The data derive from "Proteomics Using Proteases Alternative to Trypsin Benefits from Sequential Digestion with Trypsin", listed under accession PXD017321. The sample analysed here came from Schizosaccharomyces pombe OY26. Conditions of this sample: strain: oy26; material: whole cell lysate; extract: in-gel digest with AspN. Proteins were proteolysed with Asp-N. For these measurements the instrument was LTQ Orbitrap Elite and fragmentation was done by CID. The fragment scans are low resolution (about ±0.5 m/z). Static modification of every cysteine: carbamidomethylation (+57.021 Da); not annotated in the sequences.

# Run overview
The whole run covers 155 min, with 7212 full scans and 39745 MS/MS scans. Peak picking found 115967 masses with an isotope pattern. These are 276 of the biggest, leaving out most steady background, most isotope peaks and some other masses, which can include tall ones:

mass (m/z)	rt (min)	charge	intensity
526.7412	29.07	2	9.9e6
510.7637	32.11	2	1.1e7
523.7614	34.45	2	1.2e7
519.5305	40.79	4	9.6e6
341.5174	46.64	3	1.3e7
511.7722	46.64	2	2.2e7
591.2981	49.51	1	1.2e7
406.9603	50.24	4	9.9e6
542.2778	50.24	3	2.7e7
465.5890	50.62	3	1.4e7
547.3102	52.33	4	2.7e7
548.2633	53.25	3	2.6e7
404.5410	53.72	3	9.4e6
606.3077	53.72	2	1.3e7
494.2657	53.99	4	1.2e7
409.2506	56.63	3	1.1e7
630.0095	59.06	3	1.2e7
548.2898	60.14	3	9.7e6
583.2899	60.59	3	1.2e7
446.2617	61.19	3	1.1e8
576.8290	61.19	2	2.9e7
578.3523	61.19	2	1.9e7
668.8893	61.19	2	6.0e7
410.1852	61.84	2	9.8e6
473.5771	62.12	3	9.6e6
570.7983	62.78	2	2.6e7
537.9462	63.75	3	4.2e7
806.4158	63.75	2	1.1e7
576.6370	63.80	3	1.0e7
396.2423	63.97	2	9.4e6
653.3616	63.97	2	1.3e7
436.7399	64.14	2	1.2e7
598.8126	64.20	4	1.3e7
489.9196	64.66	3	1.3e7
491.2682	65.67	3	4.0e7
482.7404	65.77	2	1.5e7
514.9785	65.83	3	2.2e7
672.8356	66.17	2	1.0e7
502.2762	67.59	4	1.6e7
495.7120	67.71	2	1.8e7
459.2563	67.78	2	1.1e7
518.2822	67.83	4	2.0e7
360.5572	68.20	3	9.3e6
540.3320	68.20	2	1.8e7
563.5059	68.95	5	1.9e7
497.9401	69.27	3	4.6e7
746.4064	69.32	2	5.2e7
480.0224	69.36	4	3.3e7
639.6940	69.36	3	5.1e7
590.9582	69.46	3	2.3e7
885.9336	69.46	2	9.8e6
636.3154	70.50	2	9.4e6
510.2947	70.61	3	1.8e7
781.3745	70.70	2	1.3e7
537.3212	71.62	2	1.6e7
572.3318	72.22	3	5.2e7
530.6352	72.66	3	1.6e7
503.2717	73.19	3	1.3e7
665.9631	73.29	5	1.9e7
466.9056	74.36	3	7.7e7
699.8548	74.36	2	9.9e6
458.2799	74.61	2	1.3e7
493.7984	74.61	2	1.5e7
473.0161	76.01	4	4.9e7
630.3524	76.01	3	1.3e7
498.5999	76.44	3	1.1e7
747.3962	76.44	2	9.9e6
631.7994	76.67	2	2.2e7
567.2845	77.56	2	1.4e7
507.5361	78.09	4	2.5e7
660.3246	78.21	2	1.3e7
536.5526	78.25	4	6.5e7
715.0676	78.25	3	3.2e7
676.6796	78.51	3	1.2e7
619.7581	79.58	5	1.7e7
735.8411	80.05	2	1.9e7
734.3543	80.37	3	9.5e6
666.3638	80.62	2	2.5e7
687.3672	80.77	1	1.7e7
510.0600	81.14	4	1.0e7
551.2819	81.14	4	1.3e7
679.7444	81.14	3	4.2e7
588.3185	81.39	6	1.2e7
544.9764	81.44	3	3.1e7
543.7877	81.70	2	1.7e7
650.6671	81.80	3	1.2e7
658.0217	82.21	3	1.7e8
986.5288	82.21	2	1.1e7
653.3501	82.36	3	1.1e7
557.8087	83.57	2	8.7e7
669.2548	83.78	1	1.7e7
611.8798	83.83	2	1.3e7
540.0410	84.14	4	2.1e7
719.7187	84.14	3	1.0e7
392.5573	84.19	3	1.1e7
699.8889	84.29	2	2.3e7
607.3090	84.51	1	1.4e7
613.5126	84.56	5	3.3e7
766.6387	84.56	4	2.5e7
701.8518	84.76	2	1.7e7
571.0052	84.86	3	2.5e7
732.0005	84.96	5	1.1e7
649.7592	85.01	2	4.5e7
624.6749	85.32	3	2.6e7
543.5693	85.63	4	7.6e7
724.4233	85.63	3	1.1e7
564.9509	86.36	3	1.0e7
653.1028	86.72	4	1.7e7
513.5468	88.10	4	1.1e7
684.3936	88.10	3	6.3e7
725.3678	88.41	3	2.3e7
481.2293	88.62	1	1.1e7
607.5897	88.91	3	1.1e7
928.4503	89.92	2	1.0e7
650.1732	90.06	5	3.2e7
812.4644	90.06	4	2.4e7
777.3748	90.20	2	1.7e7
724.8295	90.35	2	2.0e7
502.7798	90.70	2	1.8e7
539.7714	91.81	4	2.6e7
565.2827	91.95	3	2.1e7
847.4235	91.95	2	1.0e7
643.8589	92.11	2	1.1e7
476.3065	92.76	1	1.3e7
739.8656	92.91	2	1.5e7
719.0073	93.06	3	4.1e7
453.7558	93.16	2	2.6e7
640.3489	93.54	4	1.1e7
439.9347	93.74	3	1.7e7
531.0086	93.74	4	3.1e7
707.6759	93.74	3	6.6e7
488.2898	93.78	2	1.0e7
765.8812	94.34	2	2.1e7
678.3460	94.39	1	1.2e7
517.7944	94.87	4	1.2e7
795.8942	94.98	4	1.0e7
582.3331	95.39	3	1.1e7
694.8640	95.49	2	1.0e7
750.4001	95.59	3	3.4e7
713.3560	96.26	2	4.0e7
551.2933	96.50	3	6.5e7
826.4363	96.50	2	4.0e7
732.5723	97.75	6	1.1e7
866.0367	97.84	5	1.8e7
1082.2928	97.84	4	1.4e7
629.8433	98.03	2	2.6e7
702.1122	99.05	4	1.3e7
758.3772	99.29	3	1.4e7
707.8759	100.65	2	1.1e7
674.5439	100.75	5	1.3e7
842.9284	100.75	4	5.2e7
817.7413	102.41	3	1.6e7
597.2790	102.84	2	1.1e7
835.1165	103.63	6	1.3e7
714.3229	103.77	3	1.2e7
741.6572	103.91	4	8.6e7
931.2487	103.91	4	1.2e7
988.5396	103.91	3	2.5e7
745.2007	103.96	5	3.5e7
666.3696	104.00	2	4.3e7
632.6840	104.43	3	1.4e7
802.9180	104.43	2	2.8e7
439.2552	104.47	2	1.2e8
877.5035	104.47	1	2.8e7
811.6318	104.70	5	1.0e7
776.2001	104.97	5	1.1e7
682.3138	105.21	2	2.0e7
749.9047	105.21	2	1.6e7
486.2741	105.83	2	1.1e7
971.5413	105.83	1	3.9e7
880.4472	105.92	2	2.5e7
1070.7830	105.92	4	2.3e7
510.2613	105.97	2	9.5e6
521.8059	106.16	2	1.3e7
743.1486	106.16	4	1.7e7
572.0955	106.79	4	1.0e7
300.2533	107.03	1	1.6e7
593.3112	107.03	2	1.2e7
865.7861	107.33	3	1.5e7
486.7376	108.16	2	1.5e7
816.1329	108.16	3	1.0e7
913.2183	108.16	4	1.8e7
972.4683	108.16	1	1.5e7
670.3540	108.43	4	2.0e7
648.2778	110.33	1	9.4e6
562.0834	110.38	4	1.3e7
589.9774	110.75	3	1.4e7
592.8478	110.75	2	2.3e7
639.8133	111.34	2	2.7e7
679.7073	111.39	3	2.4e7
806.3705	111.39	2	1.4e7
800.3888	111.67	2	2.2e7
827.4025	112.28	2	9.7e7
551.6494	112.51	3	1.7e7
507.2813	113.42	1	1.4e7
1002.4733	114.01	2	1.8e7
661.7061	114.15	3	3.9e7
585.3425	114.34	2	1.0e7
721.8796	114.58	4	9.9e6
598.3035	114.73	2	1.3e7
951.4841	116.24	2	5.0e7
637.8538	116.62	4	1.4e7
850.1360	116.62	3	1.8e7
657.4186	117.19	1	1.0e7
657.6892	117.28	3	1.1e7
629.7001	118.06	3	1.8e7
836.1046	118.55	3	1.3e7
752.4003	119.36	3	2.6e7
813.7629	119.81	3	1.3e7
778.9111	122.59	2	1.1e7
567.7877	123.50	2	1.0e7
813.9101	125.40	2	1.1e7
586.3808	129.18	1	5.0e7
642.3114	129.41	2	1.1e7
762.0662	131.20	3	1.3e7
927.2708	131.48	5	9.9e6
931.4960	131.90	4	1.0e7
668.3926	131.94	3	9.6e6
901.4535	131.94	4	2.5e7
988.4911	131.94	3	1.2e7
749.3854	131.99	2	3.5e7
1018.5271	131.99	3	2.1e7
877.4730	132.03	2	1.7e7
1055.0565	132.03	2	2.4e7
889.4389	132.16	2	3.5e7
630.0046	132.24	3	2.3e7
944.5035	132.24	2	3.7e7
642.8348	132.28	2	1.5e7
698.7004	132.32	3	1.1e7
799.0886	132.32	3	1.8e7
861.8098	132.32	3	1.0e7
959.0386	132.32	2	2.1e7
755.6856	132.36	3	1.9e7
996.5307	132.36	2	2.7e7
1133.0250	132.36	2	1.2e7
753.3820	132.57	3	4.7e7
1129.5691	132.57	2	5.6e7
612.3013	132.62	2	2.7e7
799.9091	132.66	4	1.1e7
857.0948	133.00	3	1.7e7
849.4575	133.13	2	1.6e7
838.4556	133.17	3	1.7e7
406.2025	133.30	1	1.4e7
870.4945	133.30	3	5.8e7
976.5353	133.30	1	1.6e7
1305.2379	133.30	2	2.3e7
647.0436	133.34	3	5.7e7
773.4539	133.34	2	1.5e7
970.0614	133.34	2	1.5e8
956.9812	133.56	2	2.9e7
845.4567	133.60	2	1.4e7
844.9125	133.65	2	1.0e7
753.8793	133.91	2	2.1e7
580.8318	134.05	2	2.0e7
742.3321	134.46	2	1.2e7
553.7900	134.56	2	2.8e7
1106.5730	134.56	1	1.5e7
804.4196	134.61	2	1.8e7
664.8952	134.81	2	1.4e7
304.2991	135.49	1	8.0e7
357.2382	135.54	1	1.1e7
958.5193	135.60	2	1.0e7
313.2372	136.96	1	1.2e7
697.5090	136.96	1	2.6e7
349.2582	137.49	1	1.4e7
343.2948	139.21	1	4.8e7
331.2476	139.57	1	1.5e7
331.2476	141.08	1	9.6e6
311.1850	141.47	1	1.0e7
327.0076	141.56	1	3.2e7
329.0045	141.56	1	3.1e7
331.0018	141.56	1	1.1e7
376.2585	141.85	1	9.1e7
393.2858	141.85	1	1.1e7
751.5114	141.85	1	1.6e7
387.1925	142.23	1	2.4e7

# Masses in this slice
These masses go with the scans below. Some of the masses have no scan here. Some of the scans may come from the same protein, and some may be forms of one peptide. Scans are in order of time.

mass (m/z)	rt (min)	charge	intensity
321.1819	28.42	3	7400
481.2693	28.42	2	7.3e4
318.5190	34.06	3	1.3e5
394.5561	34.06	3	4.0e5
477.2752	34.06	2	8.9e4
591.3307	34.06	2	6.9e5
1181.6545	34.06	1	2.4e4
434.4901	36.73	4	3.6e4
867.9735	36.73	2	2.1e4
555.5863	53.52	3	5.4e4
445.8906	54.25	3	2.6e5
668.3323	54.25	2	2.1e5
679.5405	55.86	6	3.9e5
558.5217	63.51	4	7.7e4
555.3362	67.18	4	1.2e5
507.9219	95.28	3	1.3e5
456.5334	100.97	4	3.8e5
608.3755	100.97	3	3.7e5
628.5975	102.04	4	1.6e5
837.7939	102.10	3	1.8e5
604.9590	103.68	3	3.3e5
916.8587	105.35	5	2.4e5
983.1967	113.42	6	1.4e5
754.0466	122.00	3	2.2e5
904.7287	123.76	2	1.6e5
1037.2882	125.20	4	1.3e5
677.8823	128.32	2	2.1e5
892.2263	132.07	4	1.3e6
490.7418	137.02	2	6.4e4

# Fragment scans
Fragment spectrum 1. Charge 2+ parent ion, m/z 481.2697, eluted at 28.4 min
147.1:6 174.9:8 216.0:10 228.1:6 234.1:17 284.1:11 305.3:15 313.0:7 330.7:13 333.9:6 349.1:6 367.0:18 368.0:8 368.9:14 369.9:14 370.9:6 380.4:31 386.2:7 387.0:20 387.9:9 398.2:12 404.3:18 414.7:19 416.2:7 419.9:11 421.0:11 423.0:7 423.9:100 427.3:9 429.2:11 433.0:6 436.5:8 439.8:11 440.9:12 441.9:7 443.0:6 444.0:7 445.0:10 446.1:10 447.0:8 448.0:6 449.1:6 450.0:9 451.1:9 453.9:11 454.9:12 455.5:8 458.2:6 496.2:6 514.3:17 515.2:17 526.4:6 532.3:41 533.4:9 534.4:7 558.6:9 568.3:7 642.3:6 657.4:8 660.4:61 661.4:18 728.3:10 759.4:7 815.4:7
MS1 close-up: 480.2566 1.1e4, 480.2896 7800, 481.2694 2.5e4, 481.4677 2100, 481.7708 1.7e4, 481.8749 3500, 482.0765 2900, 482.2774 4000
Fragment ions:
* 147.1 = y1
* 234.1 = y2
* 284.1 = b3-18
* 305.3 = y3
* 330.7 = y6(2+)
* 380.4 = y7(2+)
* 386.2 = y4-18
* 404.3 = y4
* 423.9 = y8(2+)
* 514.3 = y5-18
* 532.3 = y5
* 533.4 = y5+i
* 642.3 = y6-18
* 657.4 = b6
* 660.4 = y6
* 661.4 = y6+i
* 728.3 = b7
* 759.4 = y7
* 815.4 = b8
Peptide candidates:
1) DSVKQVASK, probability 99%
From: Putative exopolyphosphatase (SPAC2F3.11, O14094)

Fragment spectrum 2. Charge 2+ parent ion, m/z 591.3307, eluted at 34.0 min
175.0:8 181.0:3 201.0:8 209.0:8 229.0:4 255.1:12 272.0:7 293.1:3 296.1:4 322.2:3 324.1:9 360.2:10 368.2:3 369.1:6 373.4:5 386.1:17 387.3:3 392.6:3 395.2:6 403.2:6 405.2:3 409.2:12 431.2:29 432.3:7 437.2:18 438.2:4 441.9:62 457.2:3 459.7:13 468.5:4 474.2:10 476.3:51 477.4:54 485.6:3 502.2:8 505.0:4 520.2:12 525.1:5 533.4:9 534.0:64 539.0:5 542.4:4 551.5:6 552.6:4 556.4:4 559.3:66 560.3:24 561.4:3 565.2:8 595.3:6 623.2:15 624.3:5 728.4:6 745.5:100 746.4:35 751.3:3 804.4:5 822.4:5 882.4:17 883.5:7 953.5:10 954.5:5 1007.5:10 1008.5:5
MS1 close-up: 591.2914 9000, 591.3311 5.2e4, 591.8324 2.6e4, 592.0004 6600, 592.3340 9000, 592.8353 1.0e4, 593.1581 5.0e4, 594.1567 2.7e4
Fragment ions:
* 175.0 = y1
* 201.0 = a2
* 229.0 = b2
* 272.0 = a3
* 360.2 = y3
* 409.2 = a4
* 431.2 = y4
* 432.3 = y4+i
* 437.2 = b4
* 438.2 = b4+i
* 441.9 = y7(2+)
* 477.4 = y8(2+)
* 534.0 = y9(2+)
* 542.4 = y5-17
* 559.3 = y5
* 560.3 = y5+i
* 595.3 = a5
* 623.2 = b5
* 624.3 = b5+i
* 728.4 = y6-17
* 745.5 = y6
* 746.4 = y6+i
* 751.3 = b6
* 804.4 = b7-18
* 822.4 = b7
* 882.4 = y7
* 883.5 = y7+i
* 953.5 = y8
* 954.5 = y8+i
* 1007.5 = b9
* 1008.5 = b9+i
Peptide candidates:
1) DIAHWKAGKR, probability 99%
From: Obg-like ATPase 1 (SPAC27E2.03c, O13998)

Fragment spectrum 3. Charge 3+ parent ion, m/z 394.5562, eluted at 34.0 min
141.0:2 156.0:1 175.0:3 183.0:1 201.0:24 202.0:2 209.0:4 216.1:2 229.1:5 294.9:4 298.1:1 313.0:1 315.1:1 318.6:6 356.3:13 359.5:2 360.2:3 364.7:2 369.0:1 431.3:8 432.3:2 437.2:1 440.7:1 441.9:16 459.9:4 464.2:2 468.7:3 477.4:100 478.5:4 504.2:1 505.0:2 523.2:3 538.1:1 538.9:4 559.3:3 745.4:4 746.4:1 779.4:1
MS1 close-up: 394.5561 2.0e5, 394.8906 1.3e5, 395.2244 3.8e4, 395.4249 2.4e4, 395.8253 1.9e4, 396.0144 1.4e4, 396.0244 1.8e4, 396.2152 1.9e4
The same neutral mass as scan 2, in a different charge state and at about the same time. Shared peaks include scan 2's b2, y1, y3, y4, y5, y6, y7(2+) and y8(2+).
Fragment ions:
* 175.0 = y1
* 201.0 = a2
* 216.1 = y4(2+)
* 229.1 = b2
* 356.3 = y9(3+)
* 360.2 = y3
* 431.3 = y4
* 432.3 = y4+i
* 441.9 = y7(2+)
* 477.4 = y8(2+)
* 559.3 = y5
* 745.4 = y6
* 746.4 = y6+i
Peptide candidates:
1) DIAHWKAGKR, probability 99%
From: Obg-like ATPase 1 (SPAC27E2.03c, O13998)

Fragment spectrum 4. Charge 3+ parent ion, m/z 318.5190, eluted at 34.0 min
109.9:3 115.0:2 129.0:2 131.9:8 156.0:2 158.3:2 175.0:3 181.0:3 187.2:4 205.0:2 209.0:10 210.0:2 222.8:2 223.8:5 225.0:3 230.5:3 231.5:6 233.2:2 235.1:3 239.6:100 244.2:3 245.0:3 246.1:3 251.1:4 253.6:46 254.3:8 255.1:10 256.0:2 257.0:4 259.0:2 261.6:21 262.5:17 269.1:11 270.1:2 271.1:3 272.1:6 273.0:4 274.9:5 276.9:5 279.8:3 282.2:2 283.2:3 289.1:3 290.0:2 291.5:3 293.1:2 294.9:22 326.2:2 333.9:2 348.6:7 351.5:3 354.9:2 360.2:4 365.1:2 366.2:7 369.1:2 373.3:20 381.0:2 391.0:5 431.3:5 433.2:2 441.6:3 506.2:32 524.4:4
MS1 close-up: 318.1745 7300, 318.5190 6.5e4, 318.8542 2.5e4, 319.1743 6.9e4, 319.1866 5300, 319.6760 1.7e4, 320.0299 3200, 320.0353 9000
Relative to scan 2, the neutral mass is about 228.11 Da lighter. The two peak together, so the shorter may have broken off the longer in the ion source. Shared peaks include that scan's y3 and y4. Shifted by that mass: that scan's b4 to 209.0 (b2 here).
Fragment ions:
* 209.0 = b2
* 253.6 = b4-18(2+) or b4-17(2+)
* 294.9 = y7(3+)
* 360.2 = y3
* 373.3 = y6(2+)
* 431.3 = y4
Peptide candidates:
1) AHWKAGKR, probability 99%
From: Obg-like ATPase 1 (SPAC27E2.03c, O13998)

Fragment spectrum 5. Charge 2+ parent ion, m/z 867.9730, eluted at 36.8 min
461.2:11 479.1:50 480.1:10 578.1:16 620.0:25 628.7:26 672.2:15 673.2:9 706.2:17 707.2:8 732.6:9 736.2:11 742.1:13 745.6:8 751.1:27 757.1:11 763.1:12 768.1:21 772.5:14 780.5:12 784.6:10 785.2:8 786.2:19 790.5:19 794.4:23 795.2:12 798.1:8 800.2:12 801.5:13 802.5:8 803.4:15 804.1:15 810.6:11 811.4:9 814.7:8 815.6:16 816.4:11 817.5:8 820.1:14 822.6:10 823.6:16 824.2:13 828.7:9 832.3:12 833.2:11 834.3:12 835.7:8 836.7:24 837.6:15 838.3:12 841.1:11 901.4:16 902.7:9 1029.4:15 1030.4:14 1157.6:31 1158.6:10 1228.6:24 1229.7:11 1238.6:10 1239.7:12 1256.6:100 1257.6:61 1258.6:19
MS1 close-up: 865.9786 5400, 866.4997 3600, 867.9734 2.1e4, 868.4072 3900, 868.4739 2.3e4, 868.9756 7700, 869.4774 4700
Fragment ions:
* 479.1 = y4
* 480.1 = y4+i
* 578.1 = y5
* 672.2 = b6
* 706.2 = y6
* 707.2 = y6+i
* 785.2 = b14-18(2+)
* 834.3 = y7
* 901.4 = b8
* 1029.4 = b9
* 1157.6 = b10
* 1158.6 = b10+i
* 1238.6 = b11-18
* 1239.7 = b11-17
* 1256.6 = b11
* 1257.6 = b11+i
Peptide candidates:
1) TTRPSETKKKVPFSE, probability 99%
From: Myo-inositol transporter 2 (itr2, P87110)

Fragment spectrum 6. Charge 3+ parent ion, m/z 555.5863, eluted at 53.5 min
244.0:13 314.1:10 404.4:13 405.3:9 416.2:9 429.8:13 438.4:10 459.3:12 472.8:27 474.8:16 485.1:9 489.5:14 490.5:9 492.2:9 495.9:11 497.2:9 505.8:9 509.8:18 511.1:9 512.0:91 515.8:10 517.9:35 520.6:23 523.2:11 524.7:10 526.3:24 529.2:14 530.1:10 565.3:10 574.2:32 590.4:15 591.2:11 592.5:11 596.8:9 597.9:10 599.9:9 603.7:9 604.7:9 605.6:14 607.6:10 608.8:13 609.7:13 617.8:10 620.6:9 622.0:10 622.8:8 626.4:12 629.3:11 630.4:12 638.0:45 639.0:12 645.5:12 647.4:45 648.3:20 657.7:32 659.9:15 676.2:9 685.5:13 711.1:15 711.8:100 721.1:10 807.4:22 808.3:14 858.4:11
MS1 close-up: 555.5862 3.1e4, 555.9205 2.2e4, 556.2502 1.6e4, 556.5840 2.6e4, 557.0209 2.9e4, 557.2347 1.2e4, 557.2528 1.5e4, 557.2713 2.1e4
Fragment ions:
* 244.0 = b2
* 404.4 = y7(2+)
* 429.8 = b7(2+)
* 459.3 = y4
* 472.8 = y8(2+)
* 509.8 = b8(2+)
* 512.0 = b13(3+)
* 574.2 = y10(2+)
* 590.4 = y5 or b5
* 638.0 = y11(2+)
* 647.4 = y6
* 648.3 = y6+i
* 807.4 = y7
* 808.3 = y7+i
* 858.4 = b7
Peptide candidates:
1) DQFKAMHCGMGRNL, probability 99%
From: DNA-directed RNA polymerases I, II, and III subunit RPABC1 (rpb5, Q09191)

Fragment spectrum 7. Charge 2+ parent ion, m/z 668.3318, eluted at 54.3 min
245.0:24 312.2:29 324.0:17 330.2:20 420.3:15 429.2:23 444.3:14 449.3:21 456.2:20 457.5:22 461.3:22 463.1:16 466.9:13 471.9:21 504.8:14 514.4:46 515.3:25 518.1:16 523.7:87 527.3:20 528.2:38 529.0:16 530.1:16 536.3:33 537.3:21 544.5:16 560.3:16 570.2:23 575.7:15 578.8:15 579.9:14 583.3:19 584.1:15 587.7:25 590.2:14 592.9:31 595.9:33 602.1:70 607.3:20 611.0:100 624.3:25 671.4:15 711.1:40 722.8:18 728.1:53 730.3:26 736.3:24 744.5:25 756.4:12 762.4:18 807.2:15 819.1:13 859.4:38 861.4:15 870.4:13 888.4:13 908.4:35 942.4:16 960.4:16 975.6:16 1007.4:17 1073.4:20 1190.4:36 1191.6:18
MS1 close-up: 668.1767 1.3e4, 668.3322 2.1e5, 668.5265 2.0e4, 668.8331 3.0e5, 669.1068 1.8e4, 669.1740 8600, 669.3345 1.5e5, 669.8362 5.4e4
Fragment ions:
* 245.0 = y2-18
* 456.2 = b4
* 590.2 = y5-18
* 602.1 = b11(2+) or y11-18(2+)
* 611.0 = y11(2+)
* 671.4 = b6
* 859.4 = b8
* 942.4 = b9-18
* 960.4 = b9
* 1073.4 = b10
Peptide candidates:
1) DALRSKGMTIED, probability 99%
From: Dolichol-phosphate mannosyltransferase subunit 3 (dpm3, O94633)

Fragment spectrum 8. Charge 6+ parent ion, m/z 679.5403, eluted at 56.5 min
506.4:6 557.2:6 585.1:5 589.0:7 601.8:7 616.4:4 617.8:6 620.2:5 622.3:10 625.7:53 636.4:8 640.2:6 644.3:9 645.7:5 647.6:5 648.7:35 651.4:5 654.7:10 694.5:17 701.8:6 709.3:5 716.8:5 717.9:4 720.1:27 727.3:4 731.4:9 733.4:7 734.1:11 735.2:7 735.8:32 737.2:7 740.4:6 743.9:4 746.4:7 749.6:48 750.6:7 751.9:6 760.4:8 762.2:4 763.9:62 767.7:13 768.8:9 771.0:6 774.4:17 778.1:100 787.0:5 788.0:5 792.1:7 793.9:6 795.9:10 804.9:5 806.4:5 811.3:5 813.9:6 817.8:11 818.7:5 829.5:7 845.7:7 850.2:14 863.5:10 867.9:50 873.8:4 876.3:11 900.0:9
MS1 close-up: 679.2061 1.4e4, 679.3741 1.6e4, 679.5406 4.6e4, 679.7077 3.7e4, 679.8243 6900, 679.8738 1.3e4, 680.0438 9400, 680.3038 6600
Fragment ions: no assignments
Peptide candidates: unknown

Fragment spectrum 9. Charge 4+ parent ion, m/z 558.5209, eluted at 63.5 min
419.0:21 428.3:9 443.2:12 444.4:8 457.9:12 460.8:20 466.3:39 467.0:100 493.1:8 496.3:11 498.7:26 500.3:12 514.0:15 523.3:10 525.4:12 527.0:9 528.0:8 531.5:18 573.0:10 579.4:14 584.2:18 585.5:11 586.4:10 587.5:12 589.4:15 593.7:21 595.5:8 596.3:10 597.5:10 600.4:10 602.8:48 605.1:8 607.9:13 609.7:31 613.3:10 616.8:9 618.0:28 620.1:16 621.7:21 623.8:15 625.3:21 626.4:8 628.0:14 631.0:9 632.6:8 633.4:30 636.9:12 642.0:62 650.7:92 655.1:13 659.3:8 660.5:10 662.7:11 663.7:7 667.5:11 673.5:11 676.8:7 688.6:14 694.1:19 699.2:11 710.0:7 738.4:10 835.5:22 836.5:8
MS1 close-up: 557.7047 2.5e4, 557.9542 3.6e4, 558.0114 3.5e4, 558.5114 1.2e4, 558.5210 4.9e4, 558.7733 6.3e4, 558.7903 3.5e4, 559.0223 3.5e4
Fragment ions:
* 466.3 = b12(3+)
* 467.0 = y8(2+)
* 496.3 = y4
* 625.3 = y5
* 626.4 = y5+i
* 650.7 = b11(2+)
* 694.1 = b6
* 738.4 = y6
* 835.5 = y7
* 836.5 = y7+i
Peptide candidates:
1) DHGSHCKSYINPPIEQIVH, probability 95%
From: Nucleoporin pom152 (pom152, O94385)

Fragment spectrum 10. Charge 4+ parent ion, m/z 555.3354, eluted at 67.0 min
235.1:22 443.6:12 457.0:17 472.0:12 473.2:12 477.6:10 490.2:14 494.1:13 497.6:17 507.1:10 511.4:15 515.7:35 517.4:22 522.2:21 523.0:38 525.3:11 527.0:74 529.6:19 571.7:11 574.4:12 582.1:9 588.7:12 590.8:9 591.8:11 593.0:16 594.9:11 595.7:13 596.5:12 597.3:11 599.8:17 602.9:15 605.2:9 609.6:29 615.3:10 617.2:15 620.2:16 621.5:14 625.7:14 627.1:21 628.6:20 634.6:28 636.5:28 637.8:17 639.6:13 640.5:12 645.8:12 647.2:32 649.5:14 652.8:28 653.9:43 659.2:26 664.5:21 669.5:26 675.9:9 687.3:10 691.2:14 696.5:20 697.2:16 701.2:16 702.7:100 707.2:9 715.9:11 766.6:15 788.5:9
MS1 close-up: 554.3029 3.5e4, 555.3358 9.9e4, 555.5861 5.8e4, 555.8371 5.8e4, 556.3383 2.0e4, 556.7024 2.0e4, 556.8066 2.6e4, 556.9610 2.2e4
Fragment ions:
* 235.1 = a2
* 515.7 = b8(2+)
* 574.4 = y4
* 594.9 = y9(2+)
* 653.9 = b10(2+)
* 659.2 = y10(2+)
* 687.3 = y5
* 702.7 = b11(2+)
* 715.9 = y11(2+)
* 766.6 = b12(2+)
* 788.5 = b6
Peptide candidates:
1) DFLRQKNKYLPKIKKWI, probability 99%
From: Obg-like ATPase 1 (SPAC27E2.03c, O13998)

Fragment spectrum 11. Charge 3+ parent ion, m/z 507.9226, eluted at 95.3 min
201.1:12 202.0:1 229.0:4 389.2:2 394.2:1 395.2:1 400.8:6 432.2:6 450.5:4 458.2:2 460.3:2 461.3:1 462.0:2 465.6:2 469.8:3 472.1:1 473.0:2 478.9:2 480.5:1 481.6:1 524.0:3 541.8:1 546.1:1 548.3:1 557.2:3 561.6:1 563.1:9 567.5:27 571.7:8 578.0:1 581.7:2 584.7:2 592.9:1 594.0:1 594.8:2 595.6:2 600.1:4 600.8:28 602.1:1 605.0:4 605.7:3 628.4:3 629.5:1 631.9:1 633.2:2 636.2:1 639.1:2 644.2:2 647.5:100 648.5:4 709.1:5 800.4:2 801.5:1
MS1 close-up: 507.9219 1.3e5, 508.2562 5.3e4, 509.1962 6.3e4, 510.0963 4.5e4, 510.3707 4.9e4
Fragment ions:
* 201.1 = a2
* 229.0 = b2
* 389.2 = b3
* 400.8 = y6(2+)
* 450.5 = y7(2+)
* 458.2 = b4-18
* 524.0 = y8(2+)
* 557.2 = y4-18
* 567.5 = y9(2+)
* 647.5 = y10(2+)
* 800.4 = y6
* 801.5 = y6+i
Peptide candidates:
1) DLCSFVPKDWVR, probability 99%
From: Putative exopolyphosphatase (SPAC2F3.11, O14094)

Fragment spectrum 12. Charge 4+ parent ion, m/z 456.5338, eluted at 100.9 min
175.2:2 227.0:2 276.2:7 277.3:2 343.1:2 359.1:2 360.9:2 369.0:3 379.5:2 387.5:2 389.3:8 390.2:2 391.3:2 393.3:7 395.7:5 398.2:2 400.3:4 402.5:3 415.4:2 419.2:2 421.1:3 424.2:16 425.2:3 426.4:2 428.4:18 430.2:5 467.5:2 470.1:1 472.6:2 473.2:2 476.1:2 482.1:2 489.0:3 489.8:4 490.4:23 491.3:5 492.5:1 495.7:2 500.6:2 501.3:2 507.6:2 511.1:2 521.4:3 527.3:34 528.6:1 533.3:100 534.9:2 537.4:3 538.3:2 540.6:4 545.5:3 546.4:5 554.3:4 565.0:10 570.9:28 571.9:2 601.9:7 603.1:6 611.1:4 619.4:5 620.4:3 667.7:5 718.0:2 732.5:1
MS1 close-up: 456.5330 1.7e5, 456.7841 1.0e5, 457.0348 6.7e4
Fragment ions:
* 276.2 = y2
* 389.3 = y3
* 390.2 = y3+i
* 424.2 = a4
* 490.4 = y4
* 491.3 = y4+i
* 527.3 = y13-18(3+)
* 533.3 = y13(3+)
* 546.4 = b9(2+)
* 570.9 = y14(3+)
* 619.4 = y5
* 718.0 = b12(2+)
Peptide candidates:
1) (ac)-ALPKRIIKEIETLTR, probability 99%
From: Ubiquitin-conjugating enzyme E2 13 (ubc13, O13685)

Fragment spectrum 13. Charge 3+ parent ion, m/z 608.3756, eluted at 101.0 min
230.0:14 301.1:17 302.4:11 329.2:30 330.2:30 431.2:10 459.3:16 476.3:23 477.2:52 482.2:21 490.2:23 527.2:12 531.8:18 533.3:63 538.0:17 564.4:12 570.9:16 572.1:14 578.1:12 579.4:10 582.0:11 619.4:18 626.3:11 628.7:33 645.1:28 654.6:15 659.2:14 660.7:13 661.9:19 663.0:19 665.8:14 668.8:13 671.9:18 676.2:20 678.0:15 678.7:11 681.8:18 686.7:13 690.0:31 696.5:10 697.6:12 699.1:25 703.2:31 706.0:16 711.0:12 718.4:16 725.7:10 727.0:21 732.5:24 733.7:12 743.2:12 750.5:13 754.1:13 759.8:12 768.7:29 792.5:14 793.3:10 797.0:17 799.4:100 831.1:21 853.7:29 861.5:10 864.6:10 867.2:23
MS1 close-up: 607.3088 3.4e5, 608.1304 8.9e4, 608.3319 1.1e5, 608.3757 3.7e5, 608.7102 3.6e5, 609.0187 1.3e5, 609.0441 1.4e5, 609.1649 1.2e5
Same neutral mass as scan 12, at another charge and at about the same time. Recurring here: that scan's y4, y5 and y13(3+).
Fragment ions:
* 431.2 = y7(2+)
* 482.2 = b8(2+)
* 490.2 = y4
* 533.3 = y13(3+)
* 619.4 = y5
* 686.7 = y11(2+)
* 732.5 = y6
* 750.5 = y12(2+)
* 799.4 = y13(2+)
* 861.5 = y7
Peptide candidates:
1) (ac)-ALPKRIIKEIETLTR, probability 99%
From: Ubiquitin-conjugating enzyme E2 13 (ubc13, O13685)

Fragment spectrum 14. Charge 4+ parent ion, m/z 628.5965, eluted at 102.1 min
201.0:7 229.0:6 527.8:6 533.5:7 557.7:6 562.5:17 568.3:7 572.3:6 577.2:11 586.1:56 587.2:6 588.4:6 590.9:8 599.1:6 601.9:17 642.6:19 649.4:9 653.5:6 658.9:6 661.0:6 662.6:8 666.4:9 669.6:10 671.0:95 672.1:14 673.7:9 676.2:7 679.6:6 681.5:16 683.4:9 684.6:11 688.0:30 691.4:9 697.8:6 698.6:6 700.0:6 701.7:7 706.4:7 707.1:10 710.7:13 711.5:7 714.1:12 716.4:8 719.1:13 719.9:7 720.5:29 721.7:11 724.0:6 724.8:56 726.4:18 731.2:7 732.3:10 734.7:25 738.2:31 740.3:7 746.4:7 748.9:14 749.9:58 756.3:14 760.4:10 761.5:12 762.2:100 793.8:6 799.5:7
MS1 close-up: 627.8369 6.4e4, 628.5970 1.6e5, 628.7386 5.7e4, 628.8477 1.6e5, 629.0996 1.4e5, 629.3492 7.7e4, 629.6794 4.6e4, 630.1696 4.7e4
Fragment ions:
* 229.0 = b2
* 562.5 = y17(3+)
* 642.6 = y12(2+)
* 671.0 = y13(2+)
* 681.5 = y21(3+) or b7-18
* 700.0 = b16(2+)
* 720.5 = y14(2+)
* 738.2 = y23(3+)
* 748.9 = y15(2+)
* 756.3 = b8
* 762.2 = y24(3+)
Peptide candidates:
1) DIAGLTKGASTGVGLGNAFLSHVRAV, probability 99%
From: Obg-like ATPase 1 (SPAC27E2.03c, O13998)

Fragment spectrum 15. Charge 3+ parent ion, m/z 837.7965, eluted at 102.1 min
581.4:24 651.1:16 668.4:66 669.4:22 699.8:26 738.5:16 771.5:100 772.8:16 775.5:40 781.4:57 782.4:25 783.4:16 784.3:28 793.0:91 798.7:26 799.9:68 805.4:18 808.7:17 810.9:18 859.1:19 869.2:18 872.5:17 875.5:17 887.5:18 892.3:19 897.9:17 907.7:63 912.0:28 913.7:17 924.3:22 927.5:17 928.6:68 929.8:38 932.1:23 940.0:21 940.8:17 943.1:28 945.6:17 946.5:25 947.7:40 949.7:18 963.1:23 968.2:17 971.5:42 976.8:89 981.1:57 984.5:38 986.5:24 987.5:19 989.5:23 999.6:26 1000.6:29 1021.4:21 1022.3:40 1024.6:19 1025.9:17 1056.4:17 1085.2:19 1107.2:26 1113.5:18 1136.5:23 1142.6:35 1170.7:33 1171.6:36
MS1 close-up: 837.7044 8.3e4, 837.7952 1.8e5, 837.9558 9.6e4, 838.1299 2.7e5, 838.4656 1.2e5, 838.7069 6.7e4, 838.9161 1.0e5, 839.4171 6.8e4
Fragment ions:
* 581.4 = y5
* 668.4 = y6
* 669.4 = y6+i
* 781.4 = y7
* 782.4 = y7+i
* 799.9 = y16(2+) or y25(3+)
* 928.6 = y8
* 971.5 = y20(2+)
* 999.6 = y9
* 1113.5 = y10
* 1142.6 = y24(2+)
* 1170.7 = y11
* 1171.6 = b13
Peptide candidates:
1) DIAGLTKGASTGVGLGNAFLSHVRAV, probability 99%
From: Obg-like ATPase 1 (SPAC27E2.03c, O13998)

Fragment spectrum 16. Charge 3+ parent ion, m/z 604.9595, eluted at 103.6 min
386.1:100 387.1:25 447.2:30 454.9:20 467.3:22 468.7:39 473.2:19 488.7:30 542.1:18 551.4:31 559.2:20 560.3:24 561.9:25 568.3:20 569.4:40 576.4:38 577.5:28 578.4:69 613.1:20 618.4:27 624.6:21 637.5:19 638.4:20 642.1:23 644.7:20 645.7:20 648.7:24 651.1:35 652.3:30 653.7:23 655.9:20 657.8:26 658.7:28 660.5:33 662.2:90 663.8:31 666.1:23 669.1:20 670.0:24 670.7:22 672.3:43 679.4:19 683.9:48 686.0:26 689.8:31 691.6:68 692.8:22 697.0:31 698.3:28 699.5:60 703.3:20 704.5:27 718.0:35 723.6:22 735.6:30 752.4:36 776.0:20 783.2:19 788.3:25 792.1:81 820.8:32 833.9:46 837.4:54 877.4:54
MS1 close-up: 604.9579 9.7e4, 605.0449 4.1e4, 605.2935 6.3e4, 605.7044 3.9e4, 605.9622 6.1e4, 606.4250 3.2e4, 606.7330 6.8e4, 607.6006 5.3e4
Fragment ions:
* 447.2 = y3
* 468.7 = b8(2+)
* 488.7 = y8(2+)
* 560.3 = y4-18
* 561.9 = b10(2+)
* 578.4 = y4
* 618.4 = b11(2+)
* 683.9 = b12(2+)
* 752.4 = b13(2+)
* 776.0 = y13(2+)
* 833.9 = b14(2+)
* 837.4 = b7
* 877.4 = y7
Peptide candidates:
1) DFEKAFVVGEIMHYQ, probability 99%
From: Obg-like ATPase 1 (SPAC27E2.03c, O13998)

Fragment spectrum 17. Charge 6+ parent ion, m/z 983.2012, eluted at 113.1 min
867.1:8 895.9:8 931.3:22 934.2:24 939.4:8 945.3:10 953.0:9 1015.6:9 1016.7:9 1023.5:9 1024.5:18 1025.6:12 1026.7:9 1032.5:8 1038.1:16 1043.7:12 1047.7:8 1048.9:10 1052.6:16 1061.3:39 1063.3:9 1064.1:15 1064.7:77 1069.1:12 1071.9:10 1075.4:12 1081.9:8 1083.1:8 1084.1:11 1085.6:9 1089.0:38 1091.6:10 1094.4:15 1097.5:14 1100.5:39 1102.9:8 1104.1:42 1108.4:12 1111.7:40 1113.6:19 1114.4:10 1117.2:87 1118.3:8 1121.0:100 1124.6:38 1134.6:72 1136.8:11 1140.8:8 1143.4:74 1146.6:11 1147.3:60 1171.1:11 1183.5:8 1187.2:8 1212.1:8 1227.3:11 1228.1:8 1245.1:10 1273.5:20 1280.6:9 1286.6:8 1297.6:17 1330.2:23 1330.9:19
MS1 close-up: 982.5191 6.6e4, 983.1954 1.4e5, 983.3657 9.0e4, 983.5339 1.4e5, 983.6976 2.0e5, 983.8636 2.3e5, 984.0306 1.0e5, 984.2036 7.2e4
Fragment ions: no assignments
Peptide candidates: no reliable match

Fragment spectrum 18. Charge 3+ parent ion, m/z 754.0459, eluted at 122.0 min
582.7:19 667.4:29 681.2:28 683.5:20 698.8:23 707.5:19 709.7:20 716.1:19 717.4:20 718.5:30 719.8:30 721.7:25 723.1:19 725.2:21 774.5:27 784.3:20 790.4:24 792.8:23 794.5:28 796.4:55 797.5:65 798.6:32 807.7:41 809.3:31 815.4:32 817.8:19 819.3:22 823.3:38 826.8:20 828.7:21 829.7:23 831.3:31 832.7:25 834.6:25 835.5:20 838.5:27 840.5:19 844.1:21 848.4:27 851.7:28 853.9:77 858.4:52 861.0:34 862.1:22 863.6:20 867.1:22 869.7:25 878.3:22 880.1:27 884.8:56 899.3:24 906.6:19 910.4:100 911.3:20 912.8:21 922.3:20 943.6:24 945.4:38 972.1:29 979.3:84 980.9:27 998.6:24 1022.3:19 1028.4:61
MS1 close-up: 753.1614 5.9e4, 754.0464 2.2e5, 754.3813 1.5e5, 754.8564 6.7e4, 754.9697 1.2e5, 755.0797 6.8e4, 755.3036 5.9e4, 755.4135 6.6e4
Fragment ions:
* 667.4 = y6
* 796.4 = y7
* 797.5 = b14(2+)
* 853.9 = b15(2+)
* 910.4 = b16(2+)
* 945.4 = b8
* 979.3 = b17(2+)
* 1028.4 = b18(2+)
Peptide candidates:
1) DAIYQVVRAFDDAEIIHVEG, probability 99%
From: Obg-like ATPase 1 (SPAC27E2.03c, O13998)

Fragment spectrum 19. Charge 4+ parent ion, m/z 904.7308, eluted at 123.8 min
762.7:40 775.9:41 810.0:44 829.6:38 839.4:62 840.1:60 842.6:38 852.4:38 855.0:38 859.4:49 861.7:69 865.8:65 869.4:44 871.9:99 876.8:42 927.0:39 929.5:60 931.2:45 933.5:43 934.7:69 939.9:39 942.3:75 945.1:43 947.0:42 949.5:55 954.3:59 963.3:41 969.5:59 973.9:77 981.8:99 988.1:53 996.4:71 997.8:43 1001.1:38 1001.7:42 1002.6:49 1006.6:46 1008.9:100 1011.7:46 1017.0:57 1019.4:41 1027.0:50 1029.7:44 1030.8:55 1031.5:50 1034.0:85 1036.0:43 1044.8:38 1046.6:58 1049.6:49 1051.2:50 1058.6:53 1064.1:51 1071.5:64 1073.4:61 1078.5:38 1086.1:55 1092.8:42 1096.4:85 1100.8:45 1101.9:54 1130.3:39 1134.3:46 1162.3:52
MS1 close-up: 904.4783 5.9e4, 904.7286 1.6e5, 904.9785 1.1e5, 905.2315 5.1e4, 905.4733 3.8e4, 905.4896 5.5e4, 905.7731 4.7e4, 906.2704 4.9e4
Fragment ions: no assignments
Peptide candidates: no reliable match

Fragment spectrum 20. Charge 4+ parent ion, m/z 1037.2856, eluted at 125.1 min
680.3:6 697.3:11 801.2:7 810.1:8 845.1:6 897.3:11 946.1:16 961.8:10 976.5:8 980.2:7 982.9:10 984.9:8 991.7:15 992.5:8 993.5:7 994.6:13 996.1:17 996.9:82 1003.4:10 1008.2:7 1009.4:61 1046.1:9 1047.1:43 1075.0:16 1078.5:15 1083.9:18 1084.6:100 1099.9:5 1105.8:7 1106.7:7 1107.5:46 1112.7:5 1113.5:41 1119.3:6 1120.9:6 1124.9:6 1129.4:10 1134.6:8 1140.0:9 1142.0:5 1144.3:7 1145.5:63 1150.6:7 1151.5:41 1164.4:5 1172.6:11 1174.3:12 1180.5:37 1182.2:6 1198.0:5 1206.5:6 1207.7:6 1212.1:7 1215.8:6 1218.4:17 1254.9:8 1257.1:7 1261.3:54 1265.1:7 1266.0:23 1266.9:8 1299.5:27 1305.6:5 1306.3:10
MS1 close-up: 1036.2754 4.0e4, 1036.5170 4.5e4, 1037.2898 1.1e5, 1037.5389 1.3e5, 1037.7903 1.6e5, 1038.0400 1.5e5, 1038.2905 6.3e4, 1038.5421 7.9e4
Fragment ions:
* 697.3 = y6
* 897.3 = y8
* 946.1 = y18(2+)
* 982.9 = b17(2+)
* 1047.1 = b18(2+)
* 1084.6 = b10
* 1172.6 = b20(2+)
* 1215.8 = b21(2+)
Peptide candidates:
1) (ac)-SASVELKPTEKFSKFLEEYSSVPVRAAIISISNENSF, probability 90%
From: Twinfilin (twf1, O94399)

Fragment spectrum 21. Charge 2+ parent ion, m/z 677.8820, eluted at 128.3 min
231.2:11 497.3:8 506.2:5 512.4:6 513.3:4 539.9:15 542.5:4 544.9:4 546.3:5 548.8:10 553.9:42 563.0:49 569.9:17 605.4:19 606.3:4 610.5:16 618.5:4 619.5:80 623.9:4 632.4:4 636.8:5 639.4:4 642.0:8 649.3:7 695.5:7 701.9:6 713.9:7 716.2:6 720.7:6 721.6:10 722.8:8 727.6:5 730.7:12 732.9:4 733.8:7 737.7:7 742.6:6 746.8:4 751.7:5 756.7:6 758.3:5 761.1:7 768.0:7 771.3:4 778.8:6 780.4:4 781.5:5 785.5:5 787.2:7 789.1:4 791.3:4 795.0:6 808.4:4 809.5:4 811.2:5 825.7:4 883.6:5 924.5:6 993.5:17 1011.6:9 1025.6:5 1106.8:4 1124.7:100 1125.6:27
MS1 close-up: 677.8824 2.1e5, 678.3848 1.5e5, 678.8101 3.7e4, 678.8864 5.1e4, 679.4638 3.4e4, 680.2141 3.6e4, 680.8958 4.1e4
Fragment ions:
* 231.2 = y2
* 512.4 = a5
* 553.9 = b10-18(2+)
* 563.0 = b10(2+)
* 610.5 = b11-18(2+)
* 619.5 = b11(2+)
* 924.5 = b8
* 993.5 = b9-18
* 1011.6 = b9
* 1025.6 = y9
* 1124.7 = b10
* 1125.6 = b10+i
Peptide candidates:
1) DVDPIRDLSIIV, probability 99%
From: Obg-like ATPase 1 (SPAC27E2.03c, O13998)

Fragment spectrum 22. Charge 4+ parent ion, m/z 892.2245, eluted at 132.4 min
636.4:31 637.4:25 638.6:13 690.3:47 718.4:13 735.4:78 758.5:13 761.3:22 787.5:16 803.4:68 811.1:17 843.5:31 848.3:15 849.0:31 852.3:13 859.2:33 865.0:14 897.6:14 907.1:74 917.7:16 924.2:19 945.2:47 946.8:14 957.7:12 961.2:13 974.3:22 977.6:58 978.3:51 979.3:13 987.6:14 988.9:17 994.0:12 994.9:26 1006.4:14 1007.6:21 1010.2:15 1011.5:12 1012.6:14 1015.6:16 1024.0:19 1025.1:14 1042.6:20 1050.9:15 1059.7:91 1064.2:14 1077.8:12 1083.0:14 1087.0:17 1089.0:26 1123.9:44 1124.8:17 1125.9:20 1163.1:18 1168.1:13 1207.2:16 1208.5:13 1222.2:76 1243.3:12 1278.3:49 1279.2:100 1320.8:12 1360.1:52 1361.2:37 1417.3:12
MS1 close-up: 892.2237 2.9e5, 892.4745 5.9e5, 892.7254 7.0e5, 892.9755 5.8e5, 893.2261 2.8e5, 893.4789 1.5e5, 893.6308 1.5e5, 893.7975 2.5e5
Fragment ions:
* 636.4 = y5
* 735.4 = y6
* 811.1 = y14(2+)
* 848.3 = y7
* 907.1 = b23(3+)
* 924.2 = y16(2+)
* 977.6 = b25(3+)
* 1011.5 = y8
* 1024.0 = b17(2+)
* 1059.7 = b18(2+)
* 1123.9 = b19(2+)
* 1163.1 = y20(2+) or b20-18(2+)
* 1278.3 = b22(2+)
* 1320.8 = y11
* 1360.1 = b23(2+)
Peptide candidates:
1) DWSNREVEIINSLYLLTAKPVIYLVNMSER, probability 90%
From: Obg-like ATPase 1 (SPAC27E2.03c, O13998)

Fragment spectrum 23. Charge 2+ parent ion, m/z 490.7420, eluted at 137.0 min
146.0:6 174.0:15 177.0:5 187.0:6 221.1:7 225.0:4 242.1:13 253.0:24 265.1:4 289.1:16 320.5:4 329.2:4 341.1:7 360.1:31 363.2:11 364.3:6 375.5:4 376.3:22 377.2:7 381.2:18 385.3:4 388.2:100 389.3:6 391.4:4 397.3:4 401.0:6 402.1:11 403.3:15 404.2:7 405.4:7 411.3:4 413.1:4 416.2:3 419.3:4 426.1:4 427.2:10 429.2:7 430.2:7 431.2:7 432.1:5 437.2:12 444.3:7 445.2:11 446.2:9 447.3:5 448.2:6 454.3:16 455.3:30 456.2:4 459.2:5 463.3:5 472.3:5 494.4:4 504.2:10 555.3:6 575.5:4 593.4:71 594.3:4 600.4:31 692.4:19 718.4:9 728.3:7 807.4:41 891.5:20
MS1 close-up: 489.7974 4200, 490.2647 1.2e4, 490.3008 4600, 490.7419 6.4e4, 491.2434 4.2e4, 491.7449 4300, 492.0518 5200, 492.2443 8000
Fragment ions:
* 146.0 = a1
* 174.0 = b1
* 253.0 = y2
* 289.1 = b2
* 360.1 = a3
* 363.2 = y3-18
* 381.2 = y3
* 388.2 = b3
* 389.3 = b3+i
* 459.2 = a4
* 593.4 = y5
* 594.3 = y5+i
* 600.4 = b5
* 692.4 = y6
* 728.3 = b6
* 807.4 = y7
* 891.5 = b7
Peptide candidates:
1) (ac)-MDVVLQYA, probability 99%
From: Delta(7)-sterol 5(6)-desaturase erg32 (erg32, O13666)

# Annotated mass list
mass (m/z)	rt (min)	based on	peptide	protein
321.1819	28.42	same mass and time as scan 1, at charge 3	DSVKQVASK	SPAC2F3.11
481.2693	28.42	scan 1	DSVKQVASK	SPAC2F3.11
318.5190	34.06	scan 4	AHWKAGKR	SPAC27E2.03c
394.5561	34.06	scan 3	DIAHWKAGKR	SPAC27E2.03c
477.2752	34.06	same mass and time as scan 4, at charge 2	AHWKAGKR	SPAC27E2.03c
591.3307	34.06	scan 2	DIAHWKAGKR	SPAC27E2.03c
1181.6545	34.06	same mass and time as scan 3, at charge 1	DIAHWKAGKR	SPAC27E2.03c
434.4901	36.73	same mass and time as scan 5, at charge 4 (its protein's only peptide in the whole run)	TTRPSETKKKVPFSE	itr2 (rests on one peptide)
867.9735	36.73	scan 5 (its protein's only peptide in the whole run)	TTRPSETKKKVPFSE	itr2 (rests on one peptide)
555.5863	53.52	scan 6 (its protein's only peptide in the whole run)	DQFKAMHCGMGRNL	rpb5 (rests on one peptide)
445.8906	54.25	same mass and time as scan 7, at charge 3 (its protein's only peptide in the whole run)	DALRSKGMTIED	dpm3 (rests on one peptide)
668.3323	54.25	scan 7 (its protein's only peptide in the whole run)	DALRSKGMTIED	dpm3 (rests on one peptide)
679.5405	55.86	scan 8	unknown	-
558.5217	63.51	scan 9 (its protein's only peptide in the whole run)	DHGSHCKSYINPPIEQIVH	pom152 (rests on one peptide)
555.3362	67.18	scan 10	DFLRQKNKYLPKIKKWI	SPAC27E2.03c
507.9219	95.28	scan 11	DLCSFVPKDWVR	SPAC2F3.11
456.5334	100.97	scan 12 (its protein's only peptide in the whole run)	(ac)-ALPKRIIKEIETLTR	ubc13 (rests on one peptide)
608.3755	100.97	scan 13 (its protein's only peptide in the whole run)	(ac)-ALPKRIIKEIETLTR	ubc13 (rests on one peptide)
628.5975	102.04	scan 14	DIAGLTKGASTGVGLGNAFLSHVRAV	SPAC27E2.03c
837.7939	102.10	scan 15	DIAGLTKGASTGVGLGNAFLSHVRAV	SPAC27E2.03c
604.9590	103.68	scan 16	DFEKAFVVGEIMHYQ	SPAC27E2.03c
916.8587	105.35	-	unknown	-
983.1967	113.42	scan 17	unknown	-
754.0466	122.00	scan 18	DAIYQVVRAFDDAEIIHVEG	SPAC27E2.03c
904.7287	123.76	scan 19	unknown	-
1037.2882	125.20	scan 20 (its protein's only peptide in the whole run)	(ac)-SASVELKPTEKFSKFLEEYSSVPVRAAIISISNENSF	twf1 (rests on one peptide)
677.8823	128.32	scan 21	DVDPIRDLSIIV	SPAC27E2.03c
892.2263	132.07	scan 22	DWSNREVEIINSLYLLTAKPVIYLVNMSER	SPAC27E2.03c
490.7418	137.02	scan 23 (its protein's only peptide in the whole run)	(ac)-MDVVLQYA	erg32 (rests on one peptide)

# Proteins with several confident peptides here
- Scans 1 and 11: 2 peptides of Putative exopolyphosphatase (SPAC2F3.11, O14094). These scans cover residues 219-230 and 376-384 of its 384 residues.
- Scans 2, 3, 4, 10, 14, 15, 16, 18, 21 and 22: 8 peptides of Obg-like ATPase 1 (SPAC27E2.03c, O13998). These scans cover residues 91-148, 207-253, 339-353 and 383-392 of its 392 residues.